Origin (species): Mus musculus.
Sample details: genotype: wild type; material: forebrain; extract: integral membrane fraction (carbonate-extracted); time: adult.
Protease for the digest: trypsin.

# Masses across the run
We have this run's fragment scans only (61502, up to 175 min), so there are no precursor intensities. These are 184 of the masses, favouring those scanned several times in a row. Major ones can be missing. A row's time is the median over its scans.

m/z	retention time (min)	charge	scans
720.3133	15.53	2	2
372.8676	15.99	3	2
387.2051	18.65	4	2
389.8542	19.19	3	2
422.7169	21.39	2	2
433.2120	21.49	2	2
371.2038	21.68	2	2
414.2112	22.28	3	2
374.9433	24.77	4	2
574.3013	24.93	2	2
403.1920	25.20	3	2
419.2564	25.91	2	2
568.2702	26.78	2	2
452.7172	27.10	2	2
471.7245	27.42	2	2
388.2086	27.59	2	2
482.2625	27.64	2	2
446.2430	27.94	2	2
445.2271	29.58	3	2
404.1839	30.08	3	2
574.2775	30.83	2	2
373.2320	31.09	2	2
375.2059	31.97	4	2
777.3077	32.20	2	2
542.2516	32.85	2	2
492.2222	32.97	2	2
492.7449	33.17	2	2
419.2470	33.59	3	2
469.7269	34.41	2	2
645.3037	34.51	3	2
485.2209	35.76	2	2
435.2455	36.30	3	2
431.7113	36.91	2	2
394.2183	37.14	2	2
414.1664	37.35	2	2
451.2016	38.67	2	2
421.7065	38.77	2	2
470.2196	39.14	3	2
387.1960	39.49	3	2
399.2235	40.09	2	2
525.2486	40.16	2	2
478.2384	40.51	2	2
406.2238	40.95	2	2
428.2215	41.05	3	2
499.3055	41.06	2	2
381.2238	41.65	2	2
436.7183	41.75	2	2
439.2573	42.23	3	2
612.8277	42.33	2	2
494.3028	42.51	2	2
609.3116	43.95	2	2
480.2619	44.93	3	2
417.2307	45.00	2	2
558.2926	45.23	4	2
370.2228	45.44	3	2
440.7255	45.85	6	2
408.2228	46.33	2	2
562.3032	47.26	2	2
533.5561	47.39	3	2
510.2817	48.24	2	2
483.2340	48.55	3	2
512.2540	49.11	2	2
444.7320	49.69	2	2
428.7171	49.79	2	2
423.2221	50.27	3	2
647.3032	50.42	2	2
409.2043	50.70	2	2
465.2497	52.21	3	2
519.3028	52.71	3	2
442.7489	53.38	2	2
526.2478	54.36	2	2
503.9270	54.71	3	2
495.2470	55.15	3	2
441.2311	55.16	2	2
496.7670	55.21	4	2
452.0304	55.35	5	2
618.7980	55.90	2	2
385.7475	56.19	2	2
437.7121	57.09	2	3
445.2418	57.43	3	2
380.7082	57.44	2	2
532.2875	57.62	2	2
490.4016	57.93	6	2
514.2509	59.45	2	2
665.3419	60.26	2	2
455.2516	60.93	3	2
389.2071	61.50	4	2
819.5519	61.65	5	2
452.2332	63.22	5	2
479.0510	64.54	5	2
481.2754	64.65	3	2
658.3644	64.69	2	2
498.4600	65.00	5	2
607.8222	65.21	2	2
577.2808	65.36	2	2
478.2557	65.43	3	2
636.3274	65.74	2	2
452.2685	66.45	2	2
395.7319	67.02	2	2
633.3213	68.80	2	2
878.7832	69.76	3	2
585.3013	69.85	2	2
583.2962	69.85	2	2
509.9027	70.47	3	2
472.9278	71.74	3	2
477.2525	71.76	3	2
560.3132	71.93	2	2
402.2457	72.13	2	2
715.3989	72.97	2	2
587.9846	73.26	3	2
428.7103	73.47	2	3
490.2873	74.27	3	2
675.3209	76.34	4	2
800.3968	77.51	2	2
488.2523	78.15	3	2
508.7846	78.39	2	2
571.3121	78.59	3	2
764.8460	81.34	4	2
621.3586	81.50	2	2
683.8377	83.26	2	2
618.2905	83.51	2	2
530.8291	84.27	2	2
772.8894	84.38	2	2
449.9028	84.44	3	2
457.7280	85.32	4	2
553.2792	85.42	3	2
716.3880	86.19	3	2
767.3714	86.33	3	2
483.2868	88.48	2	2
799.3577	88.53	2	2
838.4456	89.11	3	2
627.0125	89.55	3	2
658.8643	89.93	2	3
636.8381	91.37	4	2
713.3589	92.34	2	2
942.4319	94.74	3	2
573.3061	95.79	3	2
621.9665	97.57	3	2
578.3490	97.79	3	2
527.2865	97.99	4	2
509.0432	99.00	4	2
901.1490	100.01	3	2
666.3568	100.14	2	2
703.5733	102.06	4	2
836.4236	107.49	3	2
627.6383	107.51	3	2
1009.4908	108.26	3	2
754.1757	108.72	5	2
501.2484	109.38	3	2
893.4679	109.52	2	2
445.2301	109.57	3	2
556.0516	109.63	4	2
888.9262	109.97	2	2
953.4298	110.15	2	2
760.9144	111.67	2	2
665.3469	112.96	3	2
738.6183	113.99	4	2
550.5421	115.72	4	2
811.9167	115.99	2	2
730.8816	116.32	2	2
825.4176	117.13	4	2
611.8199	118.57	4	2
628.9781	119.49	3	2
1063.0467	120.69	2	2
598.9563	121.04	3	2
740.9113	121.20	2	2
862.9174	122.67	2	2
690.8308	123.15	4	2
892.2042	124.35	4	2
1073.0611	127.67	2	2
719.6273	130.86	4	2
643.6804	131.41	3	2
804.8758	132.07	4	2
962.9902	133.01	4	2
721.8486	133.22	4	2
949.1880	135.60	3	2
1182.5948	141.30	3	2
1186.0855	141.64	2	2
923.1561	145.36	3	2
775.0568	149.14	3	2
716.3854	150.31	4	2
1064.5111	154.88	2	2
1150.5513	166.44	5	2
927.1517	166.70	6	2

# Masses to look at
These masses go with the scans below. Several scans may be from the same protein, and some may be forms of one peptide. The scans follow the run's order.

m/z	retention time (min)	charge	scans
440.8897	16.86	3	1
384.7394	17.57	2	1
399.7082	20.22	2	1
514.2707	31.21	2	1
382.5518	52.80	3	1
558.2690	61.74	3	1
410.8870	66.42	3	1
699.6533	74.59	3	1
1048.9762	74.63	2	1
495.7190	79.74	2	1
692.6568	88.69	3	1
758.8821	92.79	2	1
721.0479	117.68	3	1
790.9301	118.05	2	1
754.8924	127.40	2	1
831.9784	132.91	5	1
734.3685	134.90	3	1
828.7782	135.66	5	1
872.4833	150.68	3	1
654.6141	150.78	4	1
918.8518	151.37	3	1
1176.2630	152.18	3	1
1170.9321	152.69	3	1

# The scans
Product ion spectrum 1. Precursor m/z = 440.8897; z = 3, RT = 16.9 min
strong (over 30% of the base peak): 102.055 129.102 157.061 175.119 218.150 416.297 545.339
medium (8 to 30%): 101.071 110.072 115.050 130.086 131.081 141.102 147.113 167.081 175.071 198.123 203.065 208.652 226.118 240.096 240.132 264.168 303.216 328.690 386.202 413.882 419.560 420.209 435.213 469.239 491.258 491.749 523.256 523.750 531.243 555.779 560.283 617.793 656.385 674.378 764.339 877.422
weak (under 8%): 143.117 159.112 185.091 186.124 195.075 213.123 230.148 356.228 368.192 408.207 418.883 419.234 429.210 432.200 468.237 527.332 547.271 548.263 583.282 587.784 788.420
Best candidate: KEQM[Oxidation]NEELKR, probability 99%
Peaks accounted for: {"101.071": "Imm-Q", "102.055": "Imm-E", "175.119": "y1", "185.091": "b3-NH3++", "208.652": "y3++", "230.148": "a2", "240.132": "b2-H2O", "264.168": "y4-H2O++", "303.216": "y2", "328.690": "y5-H2O++", "368.192": "b3-H2O", "386.202": "b3", "416.297": "y3", "419.560": "p-CH4SO+++", "435.213": "p-NH3+++", "468.237": "y7++", "469.239": "b4-CH4SO", "523.256": "y8-H2O++", "523.750": "y8-NH3++", "527.332": "y4-H2O", "545.339": "y4", "583.282": "b5-CH4SO", "587.784": "y9-H2O++", "674.378": "y5", "788.420": "y6"}

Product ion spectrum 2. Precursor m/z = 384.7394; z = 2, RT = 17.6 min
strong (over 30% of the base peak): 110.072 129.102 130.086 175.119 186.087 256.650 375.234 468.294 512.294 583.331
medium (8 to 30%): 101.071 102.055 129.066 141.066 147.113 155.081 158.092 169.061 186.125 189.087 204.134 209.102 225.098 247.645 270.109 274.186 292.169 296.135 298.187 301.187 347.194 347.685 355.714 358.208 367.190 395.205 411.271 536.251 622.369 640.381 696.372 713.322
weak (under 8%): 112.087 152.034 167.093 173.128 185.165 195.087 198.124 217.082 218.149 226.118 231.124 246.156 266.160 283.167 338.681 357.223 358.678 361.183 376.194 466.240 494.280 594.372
Best candidate: KKPNPGK, probability 90%
Peaks accounted for: {"129.102": "y1-H2O", "130.086": "y1-NH3", "147.113": "y1", "186.125": "y2-H2O", "204.134": "y2", "301.187": "y3", "468.294": "b4", "594.372": "a6", "622.369": "b6", "640.381": "y6"}

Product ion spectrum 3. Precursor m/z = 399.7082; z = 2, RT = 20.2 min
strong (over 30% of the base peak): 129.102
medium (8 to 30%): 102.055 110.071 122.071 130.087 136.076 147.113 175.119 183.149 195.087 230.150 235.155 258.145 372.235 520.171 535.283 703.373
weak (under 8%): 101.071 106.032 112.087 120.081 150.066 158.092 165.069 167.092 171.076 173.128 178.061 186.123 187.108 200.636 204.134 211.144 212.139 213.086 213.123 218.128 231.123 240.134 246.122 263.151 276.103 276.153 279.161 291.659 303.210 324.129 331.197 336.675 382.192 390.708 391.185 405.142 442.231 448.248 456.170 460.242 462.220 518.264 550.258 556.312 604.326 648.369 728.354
Best candidate: GHEATVGK, probability 55%; HGEAEKK, probability 5%; another sequence or form, probability 40%
Peaks accounted for, taking the likeliest candidate: {"102.055": "Imm-E", "110.071": "Imm-H", "129.102": "y1-H2O", "130.087": "y1-NH3", "147.113": "y1", "167.092": "a2", "186.123": "y2-H2O", "187.108": "y2-NH3", "195.087": "b2", "204.134": "y2", "324.129": "b3", "390.708": "p-H2O++", "604.326": "y6"}

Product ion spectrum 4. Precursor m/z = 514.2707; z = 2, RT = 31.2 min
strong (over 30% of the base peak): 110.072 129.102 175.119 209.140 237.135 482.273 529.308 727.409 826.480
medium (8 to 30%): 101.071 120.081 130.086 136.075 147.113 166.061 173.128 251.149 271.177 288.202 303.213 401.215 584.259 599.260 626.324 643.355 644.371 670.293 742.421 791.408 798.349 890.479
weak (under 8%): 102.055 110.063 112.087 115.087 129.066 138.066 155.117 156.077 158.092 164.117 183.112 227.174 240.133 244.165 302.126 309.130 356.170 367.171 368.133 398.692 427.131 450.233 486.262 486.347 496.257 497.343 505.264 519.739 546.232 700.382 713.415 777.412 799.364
Best candidate: HVM[Oxidation]QVLER, probability 98%
Peaks accounted for: {"101.071": "Imm-Q", "102.055": "Imm-E", "110.072": "Imm-H", "112.087": "Imm-R-NH3", "158.092": "y1-NH3", "175.119": "y1", "209.140": "a2", "237.135": "b2", "482.273": "p-CH4SO++", "505.264": "p-H2O++", "644.371": "y5", "727.409": "y6-CH4SO", "791.408": "y6", "826.480": "y7-CH4SO", "890.479": "y7"}

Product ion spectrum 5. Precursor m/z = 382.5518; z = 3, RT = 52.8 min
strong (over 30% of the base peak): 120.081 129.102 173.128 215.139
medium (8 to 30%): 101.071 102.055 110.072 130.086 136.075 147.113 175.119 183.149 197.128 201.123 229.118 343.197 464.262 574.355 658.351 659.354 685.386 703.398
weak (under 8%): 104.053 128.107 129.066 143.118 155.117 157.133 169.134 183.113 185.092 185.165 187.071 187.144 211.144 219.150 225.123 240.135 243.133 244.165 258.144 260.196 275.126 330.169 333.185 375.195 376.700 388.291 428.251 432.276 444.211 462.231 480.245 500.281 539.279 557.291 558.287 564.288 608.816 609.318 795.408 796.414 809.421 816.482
Best candidate: TVEIEGEKIK, probability 99%
Peaks accounted for: {"102.055": "Imm-E", "129.102": "y1-H2O", "130.086": "y1-NH3", "147.113": "y1", "173.128": "a2", "183.113": "b2-H2O", "201.123": "b2", "260.196": "y2", "330.169": "b3", "343.197": "y6-H2O++", "388.291": "y3", "428.251": "internal-GEKI", "444.211": "internal-EGEK", "464.262": "y8-H2O++", "574.355": "y5", "685.386": "y6-H2O", "703.398": "y6", "816.482": "y7"}

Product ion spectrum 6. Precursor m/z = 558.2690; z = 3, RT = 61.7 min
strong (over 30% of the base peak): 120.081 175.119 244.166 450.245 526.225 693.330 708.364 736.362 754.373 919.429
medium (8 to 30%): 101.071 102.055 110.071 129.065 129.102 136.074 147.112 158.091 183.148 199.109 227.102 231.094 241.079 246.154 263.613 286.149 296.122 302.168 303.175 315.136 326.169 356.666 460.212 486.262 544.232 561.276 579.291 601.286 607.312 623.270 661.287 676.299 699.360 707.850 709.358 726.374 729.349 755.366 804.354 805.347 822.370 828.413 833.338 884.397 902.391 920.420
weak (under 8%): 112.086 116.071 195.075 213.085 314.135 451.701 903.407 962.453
Best candidate: EEERPLPENEFQR, probability 99%
Peaks accounted for: {"101.071": "Imm-Q", "102.055": "a1", "112.086": "Imm-R-NH3", "120.081": "Imm-F", "158.091": "y1-NH3", "175.119": "y1", "199.109": "internal-PE-CO", "227.102": "internal-PE", "231.094": "a2", "241.079": "b2-H2O", "263.613": "b4-H2O++", "286.149": "y2-NH3", "303.175": "y2", "450.245": "y3", "451.701": "y7-NH3++", "460.212": "y7++", "526.225": "b4-H2O", "544.232": "b4", "561.276": "y4-H2O", "579.291": "y4", "623.270": "b5-H2O", "676.299": "y5-NH3", "693.330": "y5", "707.850": "y11++", "726.374": "a6", "736.362": "b6-H2O", "754.373": "b6", "804.354": "y6-H2O", "805.347": "y6-NH3", "822.370": "y6", "902.391": "y7-NH3", "919.429": "y7", "962.453": "b8-H2O"}

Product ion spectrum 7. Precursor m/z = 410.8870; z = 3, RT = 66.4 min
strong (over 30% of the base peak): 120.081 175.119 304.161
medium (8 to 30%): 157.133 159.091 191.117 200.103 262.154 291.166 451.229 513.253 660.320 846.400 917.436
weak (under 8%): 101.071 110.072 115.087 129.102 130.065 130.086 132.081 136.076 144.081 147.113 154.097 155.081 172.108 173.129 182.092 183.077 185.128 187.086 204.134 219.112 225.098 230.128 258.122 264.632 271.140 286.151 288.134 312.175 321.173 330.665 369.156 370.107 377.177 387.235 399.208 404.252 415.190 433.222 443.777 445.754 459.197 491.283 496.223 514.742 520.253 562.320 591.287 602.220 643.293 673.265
Best candidate: FSHSPLASLSGK, probability 99%
Peaks accounted for: {"110.072": "Imm-H", "120.081": "Imm-F", "129.102": "y1-H2O", "130.086": "y1-NH3", "147.113": "y1", "204.134": "y2", "291.166": "y3", "404.252": "y4", "459.197": "b4", "491.283": "y5", "562.320": "y6"}
Further peaks fit a co-eluting peptide: LAQAWFNSHR [z=3] - y1 175.119, b2 185.128, y3 399.208, y4 513.253, y5 660.320, y6 846.400, y7 917.436

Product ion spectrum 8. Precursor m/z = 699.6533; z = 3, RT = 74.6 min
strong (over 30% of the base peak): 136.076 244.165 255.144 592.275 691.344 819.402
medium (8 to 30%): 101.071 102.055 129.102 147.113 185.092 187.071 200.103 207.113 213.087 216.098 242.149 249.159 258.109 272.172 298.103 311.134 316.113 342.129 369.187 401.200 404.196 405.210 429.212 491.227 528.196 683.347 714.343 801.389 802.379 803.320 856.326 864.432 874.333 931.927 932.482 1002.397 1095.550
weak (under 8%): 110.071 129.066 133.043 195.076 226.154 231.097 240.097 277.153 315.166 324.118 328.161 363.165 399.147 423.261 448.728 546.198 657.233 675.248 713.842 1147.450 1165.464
Best candidate: ETEGEEQAQYLQVTSC[Carbamidomethyl]PK, probability 99%
Peaks accounted for: {"101.071": "Imm-Q", "102.055": "a1", "129.102": "y1-H2O", "133.043": "Imm-C(cam)", "136.076": "Imm-Y", "147.113": "y1", "187.071": "internal-EG", "200.103": "internal-QA", "213.087": "b2-H2O", "226.154": "y2-H2O", "231.097": "b2", "240.097": "internal-EQ-H2O", "242.149": "internal-LQ", "244.165": "y2", "249.159": "internal-YL-CO", "258.109": "internal-EQ", "277.153": "internal-YL", "298.103": "internal-EGE-H2O", "316.113": "internal-EGE", "328.161": "internal-QAQ", "342.129": "b3-H2O", "363.165": "internal-AQY", "399.147": "b4-H2O", "401.200": "y7-H2O++", "404.196": "y3", "405.210": "internal-QYL", "491.227": "y4", "528.196": "b5-H2O", "546.198": "b5", "592.275": "y5", "657.233": "b6-H2O", "675.248": "b6", "691.344": "y6", "801.389": "y7-H2O", "802.379": "y7-NH3", "819.402": "y7", "856.326": "b8-H2O", "932.482": "y8", "1002.397": "b9", "1095.550": "y9", "1147.450": "b10-H2O", "1165.464": "b10"}

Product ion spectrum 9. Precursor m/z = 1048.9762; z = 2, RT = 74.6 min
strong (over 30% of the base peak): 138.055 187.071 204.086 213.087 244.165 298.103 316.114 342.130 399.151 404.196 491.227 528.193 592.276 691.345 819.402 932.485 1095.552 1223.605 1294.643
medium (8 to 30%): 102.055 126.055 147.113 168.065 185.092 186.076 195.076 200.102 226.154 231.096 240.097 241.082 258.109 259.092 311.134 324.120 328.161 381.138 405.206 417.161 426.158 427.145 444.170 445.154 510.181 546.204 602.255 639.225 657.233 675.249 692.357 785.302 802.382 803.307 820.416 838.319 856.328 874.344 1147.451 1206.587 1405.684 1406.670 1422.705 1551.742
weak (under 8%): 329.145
The same neutral mass as scan 8, at another charge and at about the same time. Recurring here: scan 8's y2, y3, y4, y5, y6, y7, y8 and y9.
Best candidate: ETEGEEQAQYLQVTSC[Carbamidomethyl]PK, probability 99%
Peaks accounted for: {"102.055": "a1", "147.113": "y1", "187.071": "internal-EG", "200.102": "internal-QA", "213.087": "b2-H2O", "226.154": "y2-H2O", "231.096": "b2", "240.097": "internal-EQ-H2O", "241.082": "internal-EE-H2O", "244.165": "y2", "258.109": "internal-EQ", "259.092": "internal-EE", "298.103": "internal-EGE-H2O", "311.134": "internal-EQA-H2O", "316.114": "internal-EGE", "328.161": "internal-QAQ", "329.145": "internal-EQA", "342.130": "b3-H2O", "399.151": "b4-H2O", "404.196": "y3", "417.161": "b4", "444.170": "internal-GEEQ", "445.154": "internal-EGEE", "491.227": "y4", "528.193": "b5-H2O", "546.204": "b5", "592.276": "y5", "657.233": "b6-H2O", "675.249": "b6", "691.345": "y6", "785.302": "b7-H2O", "802.382": "y7-NH3", "803.307": "b7", "819.402": "y7", "856.328": "b8-H2O", "874.344": "b8", "932.485": "y8", "1095.552": "y9", "1147.451": "b10-H2O", "1206.587": "y10-NH3", "1223.605": "y10", "1294.643": "y11", "1405.684": "y12-NH3", "1422.705": "y12", "1551.742": "y13"}

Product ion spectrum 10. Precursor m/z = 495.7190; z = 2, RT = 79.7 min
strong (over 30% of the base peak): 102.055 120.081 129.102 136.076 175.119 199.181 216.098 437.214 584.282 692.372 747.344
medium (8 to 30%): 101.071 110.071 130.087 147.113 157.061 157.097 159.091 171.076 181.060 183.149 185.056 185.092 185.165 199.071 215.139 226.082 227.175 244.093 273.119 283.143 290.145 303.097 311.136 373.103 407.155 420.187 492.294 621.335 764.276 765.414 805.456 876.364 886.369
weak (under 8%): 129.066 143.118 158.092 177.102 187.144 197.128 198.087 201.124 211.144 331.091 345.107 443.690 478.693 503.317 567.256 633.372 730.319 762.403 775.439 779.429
Best candidate: NEYFFDR, probability 99%
Peaks accounted for: {"102.055": "Imm-E", "120.081": "Imm-F", "136.076": "Imm-Y", "158.092": "y1-NH3", "175.119": "y1", "216.098": "a2", "226.082": "b2-H2O", "244.093": "b2", "273.119": "y2-NH3", "290.145": "y2", "407.155": "b3", "420.187": "y3-NH3", "437.214": "y3", "567.256": "y4-NH3", "584.282": "y4", "730.319": "y5-NH3", "747.344": "y5"}

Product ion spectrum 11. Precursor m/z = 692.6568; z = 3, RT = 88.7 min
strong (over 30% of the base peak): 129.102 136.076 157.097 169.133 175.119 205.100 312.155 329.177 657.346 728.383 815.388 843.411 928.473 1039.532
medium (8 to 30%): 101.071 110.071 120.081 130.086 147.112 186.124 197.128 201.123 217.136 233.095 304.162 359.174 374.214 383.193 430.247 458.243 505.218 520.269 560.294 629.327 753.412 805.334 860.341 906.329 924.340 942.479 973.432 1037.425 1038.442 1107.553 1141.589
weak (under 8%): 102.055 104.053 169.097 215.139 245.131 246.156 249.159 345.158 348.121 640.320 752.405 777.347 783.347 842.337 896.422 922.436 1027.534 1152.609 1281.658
Best candidate: TMDDM[Oxidation]GKEIPVDAPWQAR, probability 99%
Peaks accounted for: {"101.071": "Imm-Q", "102.055": "Imm-E", "104.053": "Imm-M", "169.097": "internal-AP", "169.133": "internal-PV-CO", "175.119": "y1", "186.124": "internal-GK", "197.128": "internal-PV", "205.100": "a2", "233.095": "b2", "246.156": "y2", "312.155": "internal-PVD", "329.177": "y5++", "348.121": "b3", "374.214": "y3", "383.193": "internal-PVDA", "520.269": "y9++", "560.294": "y4", "640.320": "y5-NH3", "657.346": "y5", "728.383": "y6", "843.411": "y7", "860.341": "b8-CH4SO", "906.329": "b8-H2O", "922.436": "y16++", "924.340": "b8", "942.479": "y8", "973.432": "b9-CH4SO", "1037.425": "b9", "1039.532": "y9", "1152.609": "y10", "1281.658": "y11"}

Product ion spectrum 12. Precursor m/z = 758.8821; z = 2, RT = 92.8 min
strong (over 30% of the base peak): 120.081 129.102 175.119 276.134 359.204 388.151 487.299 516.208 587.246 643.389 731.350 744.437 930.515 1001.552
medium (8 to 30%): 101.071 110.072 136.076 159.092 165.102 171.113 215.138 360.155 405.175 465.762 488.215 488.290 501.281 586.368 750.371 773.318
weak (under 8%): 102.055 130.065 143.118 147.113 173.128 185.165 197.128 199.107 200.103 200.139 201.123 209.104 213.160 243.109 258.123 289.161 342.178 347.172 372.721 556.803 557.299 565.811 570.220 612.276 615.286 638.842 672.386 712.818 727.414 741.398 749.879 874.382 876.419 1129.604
Best candidate: [Gln->pyro-Glu]-QEFQAWTGVKPSR, probability 99%
Peaks accounted for: {"101.071": "Imm-Q", "102.055": "Imm-E", "120.081": "Imm-F", "159.092": "Imm-W", "175.119": "y1", "200.103": "internal-QA", "258.123": "internal-AW", "276.134": "internal-FQ", "342.178": "y3-NH3", "347.172": "internal-FQA", "359.204": "y3", "360.155": "a3", "372.721": "y7++", "388.151": "b3", "405.175": "internal-EFQ", "465.762": "y8++", "487.299": "y4", "488.215": "a4", "501.281": "y9++", "516.208": "b4", "570.220": "b5-NH3", "586.368": "y5", "587.246": "b5", "638.842": "y11++", "643.389": "y6", "727.414": "y7-NH3", "744.437": "y7", "749.879": "p-H2O++", "750.371": "p-NH3++", "773.318": "b6", "930.515": "y8", "1001.552": "y9", "1129.604": "y10"}

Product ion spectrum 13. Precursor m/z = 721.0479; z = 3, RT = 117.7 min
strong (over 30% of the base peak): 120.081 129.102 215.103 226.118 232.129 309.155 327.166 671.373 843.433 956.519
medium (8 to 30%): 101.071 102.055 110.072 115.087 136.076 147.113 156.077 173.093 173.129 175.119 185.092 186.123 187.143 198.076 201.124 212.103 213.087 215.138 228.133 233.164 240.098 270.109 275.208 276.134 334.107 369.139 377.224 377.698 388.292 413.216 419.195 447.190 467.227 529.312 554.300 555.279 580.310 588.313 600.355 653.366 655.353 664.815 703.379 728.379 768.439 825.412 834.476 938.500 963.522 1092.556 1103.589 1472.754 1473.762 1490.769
Best candidate: KFTPNPSAIFQTSAPQTLNV, probability 90%
Peaks accounted for: {"101.071": "Imm-Q", "120.081": "Imm-F", "215.103": "y2-NH3", "232.129": "y2", "309.155": "internal-PNP", "327.166": "internal-PQT", "377.698": "b7-H2O++", "413.216": "b8-H2O++", "467.227": "internal-PNPSA", "580.310": "internal-PNPSAI", "588.313": "b5", "653.366": "y6-H2O", "671.373": "y6", "843.433": "b8", "956.519": "b9", "1103.589": "b10", "1472.754": "b14-H2O", "1473.762": "b14-H2O iso1", "1490.769": "b14"}

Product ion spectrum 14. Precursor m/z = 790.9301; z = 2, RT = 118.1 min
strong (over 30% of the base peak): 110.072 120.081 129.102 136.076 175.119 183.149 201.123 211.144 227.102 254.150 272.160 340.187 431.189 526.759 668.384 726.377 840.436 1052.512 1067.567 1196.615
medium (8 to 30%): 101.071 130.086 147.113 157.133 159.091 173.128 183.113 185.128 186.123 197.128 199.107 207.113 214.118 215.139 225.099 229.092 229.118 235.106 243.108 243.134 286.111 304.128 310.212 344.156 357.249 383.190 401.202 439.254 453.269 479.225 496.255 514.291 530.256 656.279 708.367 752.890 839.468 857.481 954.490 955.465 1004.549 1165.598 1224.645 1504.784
Best candidate: LSAIEIDIPVVSHST, probability 99%
Peaks accounted for: {"110.072": "Imm-H", "173.128": "a2", "183.113": "b2-H2O", "201.123": "b2", "254.150": "b3-H2O", "272.160": "b3", "310.212": "internal-IPV", "344.156": "y3", "401.202": "internal-SAIE", "431.189": "y4", "439.254": "internal-IDIP", "514.291": "b5", "530.256": "y5", "708.367": "y7-H2O", "726.377": "y7", "839.468": "y8", "954.490": "y9", "1067.567": "y10", "1196.615": "y11"}

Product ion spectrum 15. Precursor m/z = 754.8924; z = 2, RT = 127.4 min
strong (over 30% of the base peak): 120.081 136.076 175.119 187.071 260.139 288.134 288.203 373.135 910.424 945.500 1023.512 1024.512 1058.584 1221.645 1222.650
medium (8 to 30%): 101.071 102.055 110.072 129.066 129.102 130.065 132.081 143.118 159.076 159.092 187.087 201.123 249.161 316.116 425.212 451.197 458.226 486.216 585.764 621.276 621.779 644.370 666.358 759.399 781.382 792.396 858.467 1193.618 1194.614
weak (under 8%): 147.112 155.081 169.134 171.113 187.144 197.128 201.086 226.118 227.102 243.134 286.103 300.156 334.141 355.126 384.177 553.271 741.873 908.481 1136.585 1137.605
Best candidate: TWYLSVDQLDLR, probability 99%
Peaks accounted for: {"101.071": "Imm-Q", "136.076": "Imm-Y", "159.092": "Imm-W", "175.119": "y1", "201.123": "internal-LS", "260.139": "a2", "288.134": "b2", "288.203": "y2", "451.197": "b3", "644.370": "y5", "759.399": "y6", "858.467": "y7", "945.500": "y8", "1058.584": "y9", "1221.645": "y10", "1222.650": "y10 iso1"}
Further peaks fit a co-eluting peptide: DAEGILEDLQSYR [z=2] - b2 187.071, b3 316.116, b4 373.135, y3 425.212, b5 486.216, y4 553.271, y5 666.358, y6 781.382, y7 910.424, y8 1023.512, y10 1193.618

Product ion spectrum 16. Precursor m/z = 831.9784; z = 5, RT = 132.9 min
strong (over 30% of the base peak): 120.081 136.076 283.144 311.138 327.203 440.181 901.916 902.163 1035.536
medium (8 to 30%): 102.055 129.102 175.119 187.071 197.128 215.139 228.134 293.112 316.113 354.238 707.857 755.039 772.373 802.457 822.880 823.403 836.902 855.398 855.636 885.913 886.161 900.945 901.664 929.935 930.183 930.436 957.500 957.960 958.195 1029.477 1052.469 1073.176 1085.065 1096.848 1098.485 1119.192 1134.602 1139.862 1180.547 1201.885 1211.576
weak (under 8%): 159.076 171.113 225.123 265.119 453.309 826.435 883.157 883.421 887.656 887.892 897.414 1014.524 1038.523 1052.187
Best candidate: FYELGEEAM[Oxidation]EMFREDEGYIKEEERPLPENEFQR, probability 45%; FYELGEEAMEM[Oxidation]FREDEGYIKEEERPLPENEFQR, probability 45%
Peaks accounted for, taking the likeliest candidate: {"102.055": "Imm-E", "120.081": "Imm-F", "136.076": "Imm-Y", "159.076": "internal-GE-CO", "171.113": "internal-LG", "175.119": "y1", "187.071": "internal-GE", "265.119": "internal-YE-CO", "283.144": "a2", "293.112": "internal-YE", "311.138": "b2", "316.113": "internal-GEE", "440.181": "b3", "707.857": "y11++", "755.039": "y18+++", "772.373": "y12++", "836.902": "y13++", "900.945": "y14++", "957.500": "y15++", "1073.176": "y25+++", "1096.848": "y26+++", "1139.862": "y27+++", "1180.547": "y19-H2O++", "1201.885": "y29+++"}

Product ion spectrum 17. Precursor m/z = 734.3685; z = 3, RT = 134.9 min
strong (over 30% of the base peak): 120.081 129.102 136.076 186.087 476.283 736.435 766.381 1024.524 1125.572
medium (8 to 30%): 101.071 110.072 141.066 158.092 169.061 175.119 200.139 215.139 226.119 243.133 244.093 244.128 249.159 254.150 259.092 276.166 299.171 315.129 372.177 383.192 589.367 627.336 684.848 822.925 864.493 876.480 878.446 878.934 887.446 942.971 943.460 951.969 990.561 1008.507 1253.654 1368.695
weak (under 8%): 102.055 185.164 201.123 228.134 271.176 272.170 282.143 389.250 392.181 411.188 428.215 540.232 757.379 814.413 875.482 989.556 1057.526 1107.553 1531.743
Best candidate: ANLEELYDKTC[Carbamidomethyl]QFLSITR, probability 99%
Peaks accounted for: {"101.071": "Imm-Q", "102.055": "Imm-E", "120.081": "Imm-F", "136.076": "Imm-Y", "158.092": "a2", "169.061": "b2-NH3", "175.119": "y1", "186.087": "b2", "200.139": "internal-NL-CO", "201.123": "internal-LS", "215.139": "internal-IT", "228.134": "internal-NL", "243.133": "internal-LE", "244.128": "internal-DK", "259.092": "internal-EE", "271.176": "a3", "276.166": "y2", "282.143": "b3-NH3", "299.171": "b3", "372.177": "internal-LEE", "389.250": "y3", "392.181": "internal-LYD", "411.188": "b4-NH3", "428.215": "b4", "476.283": "y4", "540.232": "b5-NH3", "589.367": "y5", "627.336": "y10++", "684.848": "y11++", "736.435": "y6", "757.379": "y12-H2O++", "766.381": "y12++", "814.413": "y13-NH3++", "822.925": "y13++", "864.493": "y7", "878.446": "y14-H2O++", "878.934": "y14-NH3++", "887.446": "y14++", "942.971": "y15-H2O++", "943.460": "y15-NH3++", "951.969": "y15++", "1008.507": "y16++", "1024.524": "y8", "1107.553": "y9-H2O", "1125.572": "y9", "1368.695": "y11"}

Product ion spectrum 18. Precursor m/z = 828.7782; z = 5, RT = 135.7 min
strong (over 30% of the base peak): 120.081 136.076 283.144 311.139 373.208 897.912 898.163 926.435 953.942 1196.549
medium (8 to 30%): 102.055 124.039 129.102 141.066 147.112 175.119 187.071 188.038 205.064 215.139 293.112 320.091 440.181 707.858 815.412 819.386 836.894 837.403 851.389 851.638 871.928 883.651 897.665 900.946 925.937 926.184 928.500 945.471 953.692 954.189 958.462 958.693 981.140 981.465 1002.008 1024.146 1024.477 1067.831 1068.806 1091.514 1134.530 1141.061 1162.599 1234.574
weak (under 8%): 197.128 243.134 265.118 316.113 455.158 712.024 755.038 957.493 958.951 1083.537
Best candidate: FYELGEEAMEMFREDEGYIKEEERPLPENEFQR, probability 90%
Peaks accounted for: {"102.055": "Imm-E", "120.081": "Imm-F", "136.076": "Imm-Y", "175.119": "y1", "283.144": "a2", "311.139": "b2", "316.113": "internal-GEE", "440.181": "b3", "707.858": "y11++", "712.024": "y17+++", "755.038": "y18+++", "836.894": "y13++", "837.403": "y13++ iso1", "900.946": "y14++", "957.493": "y15++", "981.140": "y23+++", "1024.146": "y24+++", "1024.477": "y24+++ iso1", "1067.831": "y25+++", "1091.514": "y26+++", "1134.530": "y27+++", "1196.549": "y29+++"}

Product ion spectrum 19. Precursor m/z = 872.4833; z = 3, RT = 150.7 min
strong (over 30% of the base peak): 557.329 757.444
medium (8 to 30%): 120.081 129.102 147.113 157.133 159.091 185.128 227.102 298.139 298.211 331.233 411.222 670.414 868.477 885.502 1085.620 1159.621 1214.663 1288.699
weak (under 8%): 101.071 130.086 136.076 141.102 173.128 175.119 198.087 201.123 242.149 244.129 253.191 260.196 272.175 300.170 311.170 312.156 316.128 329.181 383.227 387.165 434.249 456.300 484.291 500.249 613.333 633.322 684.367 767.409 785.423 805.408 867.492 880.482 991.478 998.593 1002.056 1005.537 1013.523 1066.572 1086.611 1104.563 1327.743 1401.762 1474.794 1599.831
Best candidate: LAIWEATLDKFIESIQSIPEALK, probability 99%
Peaks accounted for: {"101.071": "Imm-Q", "120.081": "Imm-F", "129.102": "y1-H2O", "130.086": "y1-NH3", "147.113": "y1", "157.133": "a2", "159.091": "Imm-W", "173.128": "internal-SI-CO", "185.128": "b2", "201.123": "internal-SI", "227.102": "internal-PE", "242.149": "internal-IQ", "244.129": "internal-DK", "260.196": "y2", "272.175": "internal-IW-CO", "298.139": "internal-PEA", "298.211": "b3", "300.170": "internal-IW", "311.170": "internal-SIQ-H2O", "316.128": "internal-WE", "329.181": "internal-SIQ", "331.233": "y3", "387.165": "internal-WEA", "411.222": "internal-IPEA", "434.249": "y8-H2O++", "456.300": "a4", "484.291": "b4", "500.249": "internal-AIWE", "557.329": "y5", "613.333": "b5", "670.414": "y6", "684.367": "b6", "757.444": "y7", "767.409": "b7-H2O", "785.423": "b7", "867.492": "y8-H2O", "868.477": "y8-NH3", "880.482": "b8-H2O", "885.502": "y8", "998.593": "y9", "1002.056": "y18++", "1013.523": "b9", "1066.572": "y19++", "1085.620": "y10", "1159.621": "y20++", "1214.663": "y11", "1288.699": "b11", "1327.743": "y12", "1401.762": "b12", "1474.794": "y13", "1599.831": "b14-H2O"}

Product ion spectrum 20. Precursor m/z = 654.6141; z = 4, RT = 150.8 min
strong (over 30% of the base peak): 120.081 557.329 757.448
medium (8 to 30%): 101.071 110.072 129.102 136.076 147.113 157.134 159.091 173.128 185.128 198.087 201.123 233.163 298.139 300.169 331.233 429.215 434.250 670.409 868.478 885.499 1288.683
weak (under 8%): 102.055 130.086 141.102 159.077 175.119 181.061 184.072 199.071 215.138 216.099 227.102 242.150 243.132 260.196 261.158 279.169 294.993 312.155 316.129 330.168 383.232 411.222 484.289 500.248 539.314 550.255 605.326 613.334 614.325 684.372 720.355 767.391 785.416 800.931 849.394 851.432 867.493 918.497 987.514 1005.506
The same neutral mass as scan 19, at another charge and at about the same time. Recurring here: that scan's b11, y1, y2, y3, y5, y6, y7 and y8.
Best candidate: LAIWEATLDKFIESIQSIPEALK, probability 99%
Peaks accounted for: {"101.071": "Imm-Q", "102.055": "Imm-E", "120.081": "Imm-F", "129.102": "y1-H2O", "130.086": "y1-NH3", "147.113": "y1", "157.134": "a2", "159.091": "Imm-W", "173.128": "internal-SI-CO", "185.128": "b2", "198.087": "internal-QS-H2O", "201.123": "internal-SI", "215.138": "internal-TL", "216.099": "internal-QS", "227.102": "internal-PE", "233.163": "internal-FI-CO", "242.150": "internal-IQ", "243.132": "internal-IE", "260.196": "y2", "261.158": "internal-FI", "279.169": "y5++", "298.139": "internal-PEA", "300.169": "internal-IW", "312.155": "internal-TLD-H2O", "316.129": "internal-WE", "330.168": "internal-TLD", "331.233": "y3", "411.222": "internal-IPEA", "429.215": "internal-IWE", "434.250": "y8-H2O++", "484.289": "b4", "500.248": "internal-AIWE", "539.314": "y5-H2O", "557.329": "y5", "613.334": "b5", "670.409": "y6", "684.372": "b6", "757.448": "y7", "785.416": "b7", "867.493": "y8-H2O", "868.478": "y8-NH3", "885.499": "y8", "1288.683": "b11"}

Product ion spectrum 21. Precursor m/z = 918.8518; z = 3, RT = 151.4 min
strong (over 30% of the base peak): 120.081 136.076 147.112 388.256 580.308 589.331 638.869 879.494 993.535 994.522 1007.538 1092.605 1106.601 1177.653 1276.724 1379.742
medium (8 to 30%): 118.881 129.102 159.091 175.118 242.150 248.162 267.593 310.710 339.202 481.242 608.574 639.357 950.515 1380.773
Best candidate: GPSPAAVSLGLGVAVVSSLVNGSTFVLQK, probability 90%
Peaks accounted for: {"120.081": "Imm-F", "129.102": "y1-H2O", "147.112": "y1", "242.150": "internal-LQ", "339.202": "internal-PAAV", "388.256": "y3", "481.242": "b6", "580.308": "b7", "879.494": "y8", "950.515": "b11", "993.535": "y9", "1007.538": "b12", "1092.605": "y10", "1177.653": "b14", "1276.724": "b15", "1379.742": "y13"}

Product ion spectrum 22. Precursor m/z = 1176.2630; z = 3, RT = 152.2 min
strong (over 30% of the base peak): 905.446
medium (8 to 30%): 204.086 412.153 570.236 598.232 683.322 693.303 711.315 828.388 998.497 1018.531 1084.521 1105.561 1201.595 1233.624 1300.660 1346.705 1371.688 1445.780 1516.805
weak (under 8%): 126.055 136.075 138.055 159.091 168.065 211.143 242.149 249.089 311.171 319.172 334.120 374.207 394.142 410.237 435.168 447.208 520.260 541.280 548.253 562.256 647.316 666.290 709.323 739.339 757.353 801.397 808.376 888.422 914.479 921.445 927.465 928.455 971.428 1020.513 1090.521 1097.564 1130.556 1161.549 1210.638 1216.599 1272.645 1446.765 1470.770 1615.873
Best candidate: YTM[Oxidation]WIPLYPLGC[Carbamidomethyl]LSEAVAVIQSIPVFNESGR, probability 99%
Peaks accounted for: {"136.075": "Imm-Y", "159.091": "Imm-W", "211.143": "internal-IP", "242.149": "internal-IQ", "249.089": "internal-TM[Oxidation]", "319.172": "y3", "334.120": "internal-M[Oxidation]W", "374.207": "internal-PLY", "394.142": "b3-H2O", "412.153": "b3", "435.168": "internal-TM[Oxidation]W", "447.208": "internal-M[Oxidation]WI", "541.280": "internal-PLGC[Carbamidomethyl]L", "548.253": "internal-TM[Oxidation]WI", "562.256": "y5", "570.236": "a4", "598.232": "b4", "647.316": "b5-CH4SO", "683.322": "a5", "693.303": "b5-H2O", "709.323": "y6", "711.315": "b5", "808.376": "b6", "888.422": "y8-NH3", "905.446": "y8", "921.445": "b7", "1018.531": "y9", "1020.513": "b8-CH4SO", "1084.521": "b8", "1105.561": "y10", "1216.599": "y11-NH3", "1233.624": "y11", "1346.705": "y12", "1445.780": "y13", "1516.805": "y14", "1615.873": "y15"}

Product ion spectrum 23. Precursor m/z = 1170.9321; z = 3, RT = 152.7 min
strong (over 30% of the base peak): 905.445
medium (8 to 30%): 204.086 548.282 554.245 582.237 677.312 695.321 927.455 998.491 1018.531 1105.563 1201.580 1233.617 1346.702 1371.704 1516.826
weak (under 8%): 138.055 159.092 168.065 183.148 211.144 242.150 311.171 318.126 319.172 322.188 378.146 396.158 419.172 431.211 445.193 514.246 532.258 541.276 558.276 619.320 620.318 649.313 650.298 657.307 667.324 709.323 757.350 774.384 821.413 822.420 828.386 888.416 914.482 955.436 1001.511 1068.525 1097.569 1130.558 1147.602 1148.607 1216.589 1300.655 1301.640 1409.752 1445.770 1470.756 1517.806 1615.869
Against scan 22, the neutral mass is about 15.99 Da lighter. Recurring here: scan 22's y6, y9, y10, y11, y12, y13, y14 and y15. Moved by the same mass: that scan's b3 to 396.158, b4 to 582.237, b5 to 695.321, b8 to 1068.525.
Best candidate: YTMWIPLYPLGC[Carbamidomethyl]LSEAVAVIQSIPVFNESGR, probability 90%
Peaks accounted for: {"159.092": "Imm-W", "183.148": "internal-IP-CO", "211.144": "internal-IP", "242.150": "internal-IQ", "318.126": "internal-MW", "319.172": "y3", "378.146": "b3-H2O", "396.158": "b3", "419.172": "internal-TMW", "431.211": "internal-MWI", "532.258": "internal-TMWI", "541.276": "internal-PLGC[Carbamidomethyl]L", "554.245": "a4", "582.237": "b4", "667.324": "a5", "677.312": "b5-H2O", "695.321": "b5", "709.323": "y6", "888.416": "y8-NH3", "1001.511": "y9-NH3", "1018.531": "y9", "1068.525": "b8", "1105.563": "y10", "1216.589": "y11-NH3", "1233.617": "y11", "1346.702": "y12", "1445.770": "y13", "1516.826": "y14", "1615.869": "y15"}
Further peaks fit a co-eluting peptide: SDIEILMEFLLNVTTAPEFR [z=2] - y2 322.188, b4 445.193, y4 548.282, b5 558.276, y5 619.320, y7 821.413, y10 1147.602

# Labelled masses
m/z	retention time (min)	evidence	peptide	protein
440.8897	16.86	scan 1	KEQM[Oxidation]NEELKR	Kcnb1
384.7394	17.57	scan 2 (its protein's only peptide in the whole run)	KKPNPGK	Ttc3 (rests on one peptide)
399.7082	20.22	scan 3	GHEATVGK (uncertain)	Acly, if the peptide is right
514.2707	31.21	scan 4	HVM[Oxidation]QVLER	Rmnd1
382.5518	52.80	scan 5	TVEIEGEKIK	Rab33a
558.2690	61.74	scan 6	EEERPLPENEFQR	Kcna2
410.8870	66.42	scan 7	FSHSPLASLSGK	Kcnb1
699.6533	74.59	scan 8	ETEGEEQAQYLQVTSC[Carbamidomethyl]PK	Kcna2
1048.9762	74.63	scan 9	ETEGEEQAQYLQVTSC[Carbamidomethyl]PK	Kcna2
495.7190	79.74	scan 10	NEYFFDR	Kcna2 (or a close relative)
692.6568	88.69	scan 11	TMDDM[Oxidation]GKEIPVDAPWQAR	Maoa
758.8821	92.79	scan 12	[Gln->pyro-Glu]-QEFQAWTGVKPSR	Map6d1
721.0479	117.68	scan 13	KFTPNPSAIFQTSAPQTLNV	Map6d1
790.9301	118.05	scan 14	LSAIEIDIPVVSHST	Cldn12
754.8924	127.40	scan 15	TWYLSVDQLDLR	Cldn12
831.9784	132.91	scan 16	FYELGEEAM[Oxidation]EMFREDEGYIKEEERPLPENEFQR (site uncertain)	Kcna2
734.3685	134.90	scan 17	ANLEELYDKTC[Carbamidomethyl]QFLSITR	Rmnd1
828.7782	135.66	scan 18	FYELGEEAMEMFREDEGYIKEEERPLPENEFQR	Kcna2
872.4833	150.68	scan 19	LAIWEATLDKFIESIQSIPEALK	Rmnd1
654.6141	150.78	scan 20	LAIWEATLDKFIESIQSIPEALK	Rmnd1
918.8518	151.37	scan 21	GPSPAAVSLGLGVAVVSSLVNGSTFVLQK	Nipa1
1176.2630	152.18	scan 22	YTM[Oxidation]WIPLYPLGC[Carbamidomethyl]LSEAVAVIQSIPVFNESGR	Hacd3
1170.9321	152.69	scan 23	YTMWIPLYPLGC[Carbamidomethyl]LSEAVAVIQSIPVFNESGR	Hacd3

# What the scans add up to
- Scans 1 and 7: 2 peptides of Potassium voltage-gated channel subfamily B member 1 (Kcnb1, Q03717). These scans cover residues 141-150 and 604-615 of its 857 residues.
- Scans 4, 17, 19 and 20: 3 peptides of Required for meiotic nuclear division protein 1 homolog (Rmnd1, Q8CI78). These scans cover residues 247-254, 316-338 and 381-398 of its 450 residues.
- Scans 6, 8, 9, 10, 16 and 18: 4 peptides of Potassium voltage-gated channel subfamily A member 2 (Kcna2, P63141). These scans cover residues 74-80, 115-147 and 420-437 of its 499 residues. 1 of the peptides could also come from a close relative.
- Scans 12 and 13: 2 peptides of MAP6 domain-containing protein 1 (Map6d1, Q14BB9). These scans cover residues 128-140 and 172-191 of its 191 residues.
- Scans 14 and 15: 2 peptides of Claudin-12 (Cldn12, Q9ET43). These scans cover residues 73-84 and 230-244 of its 244 residues.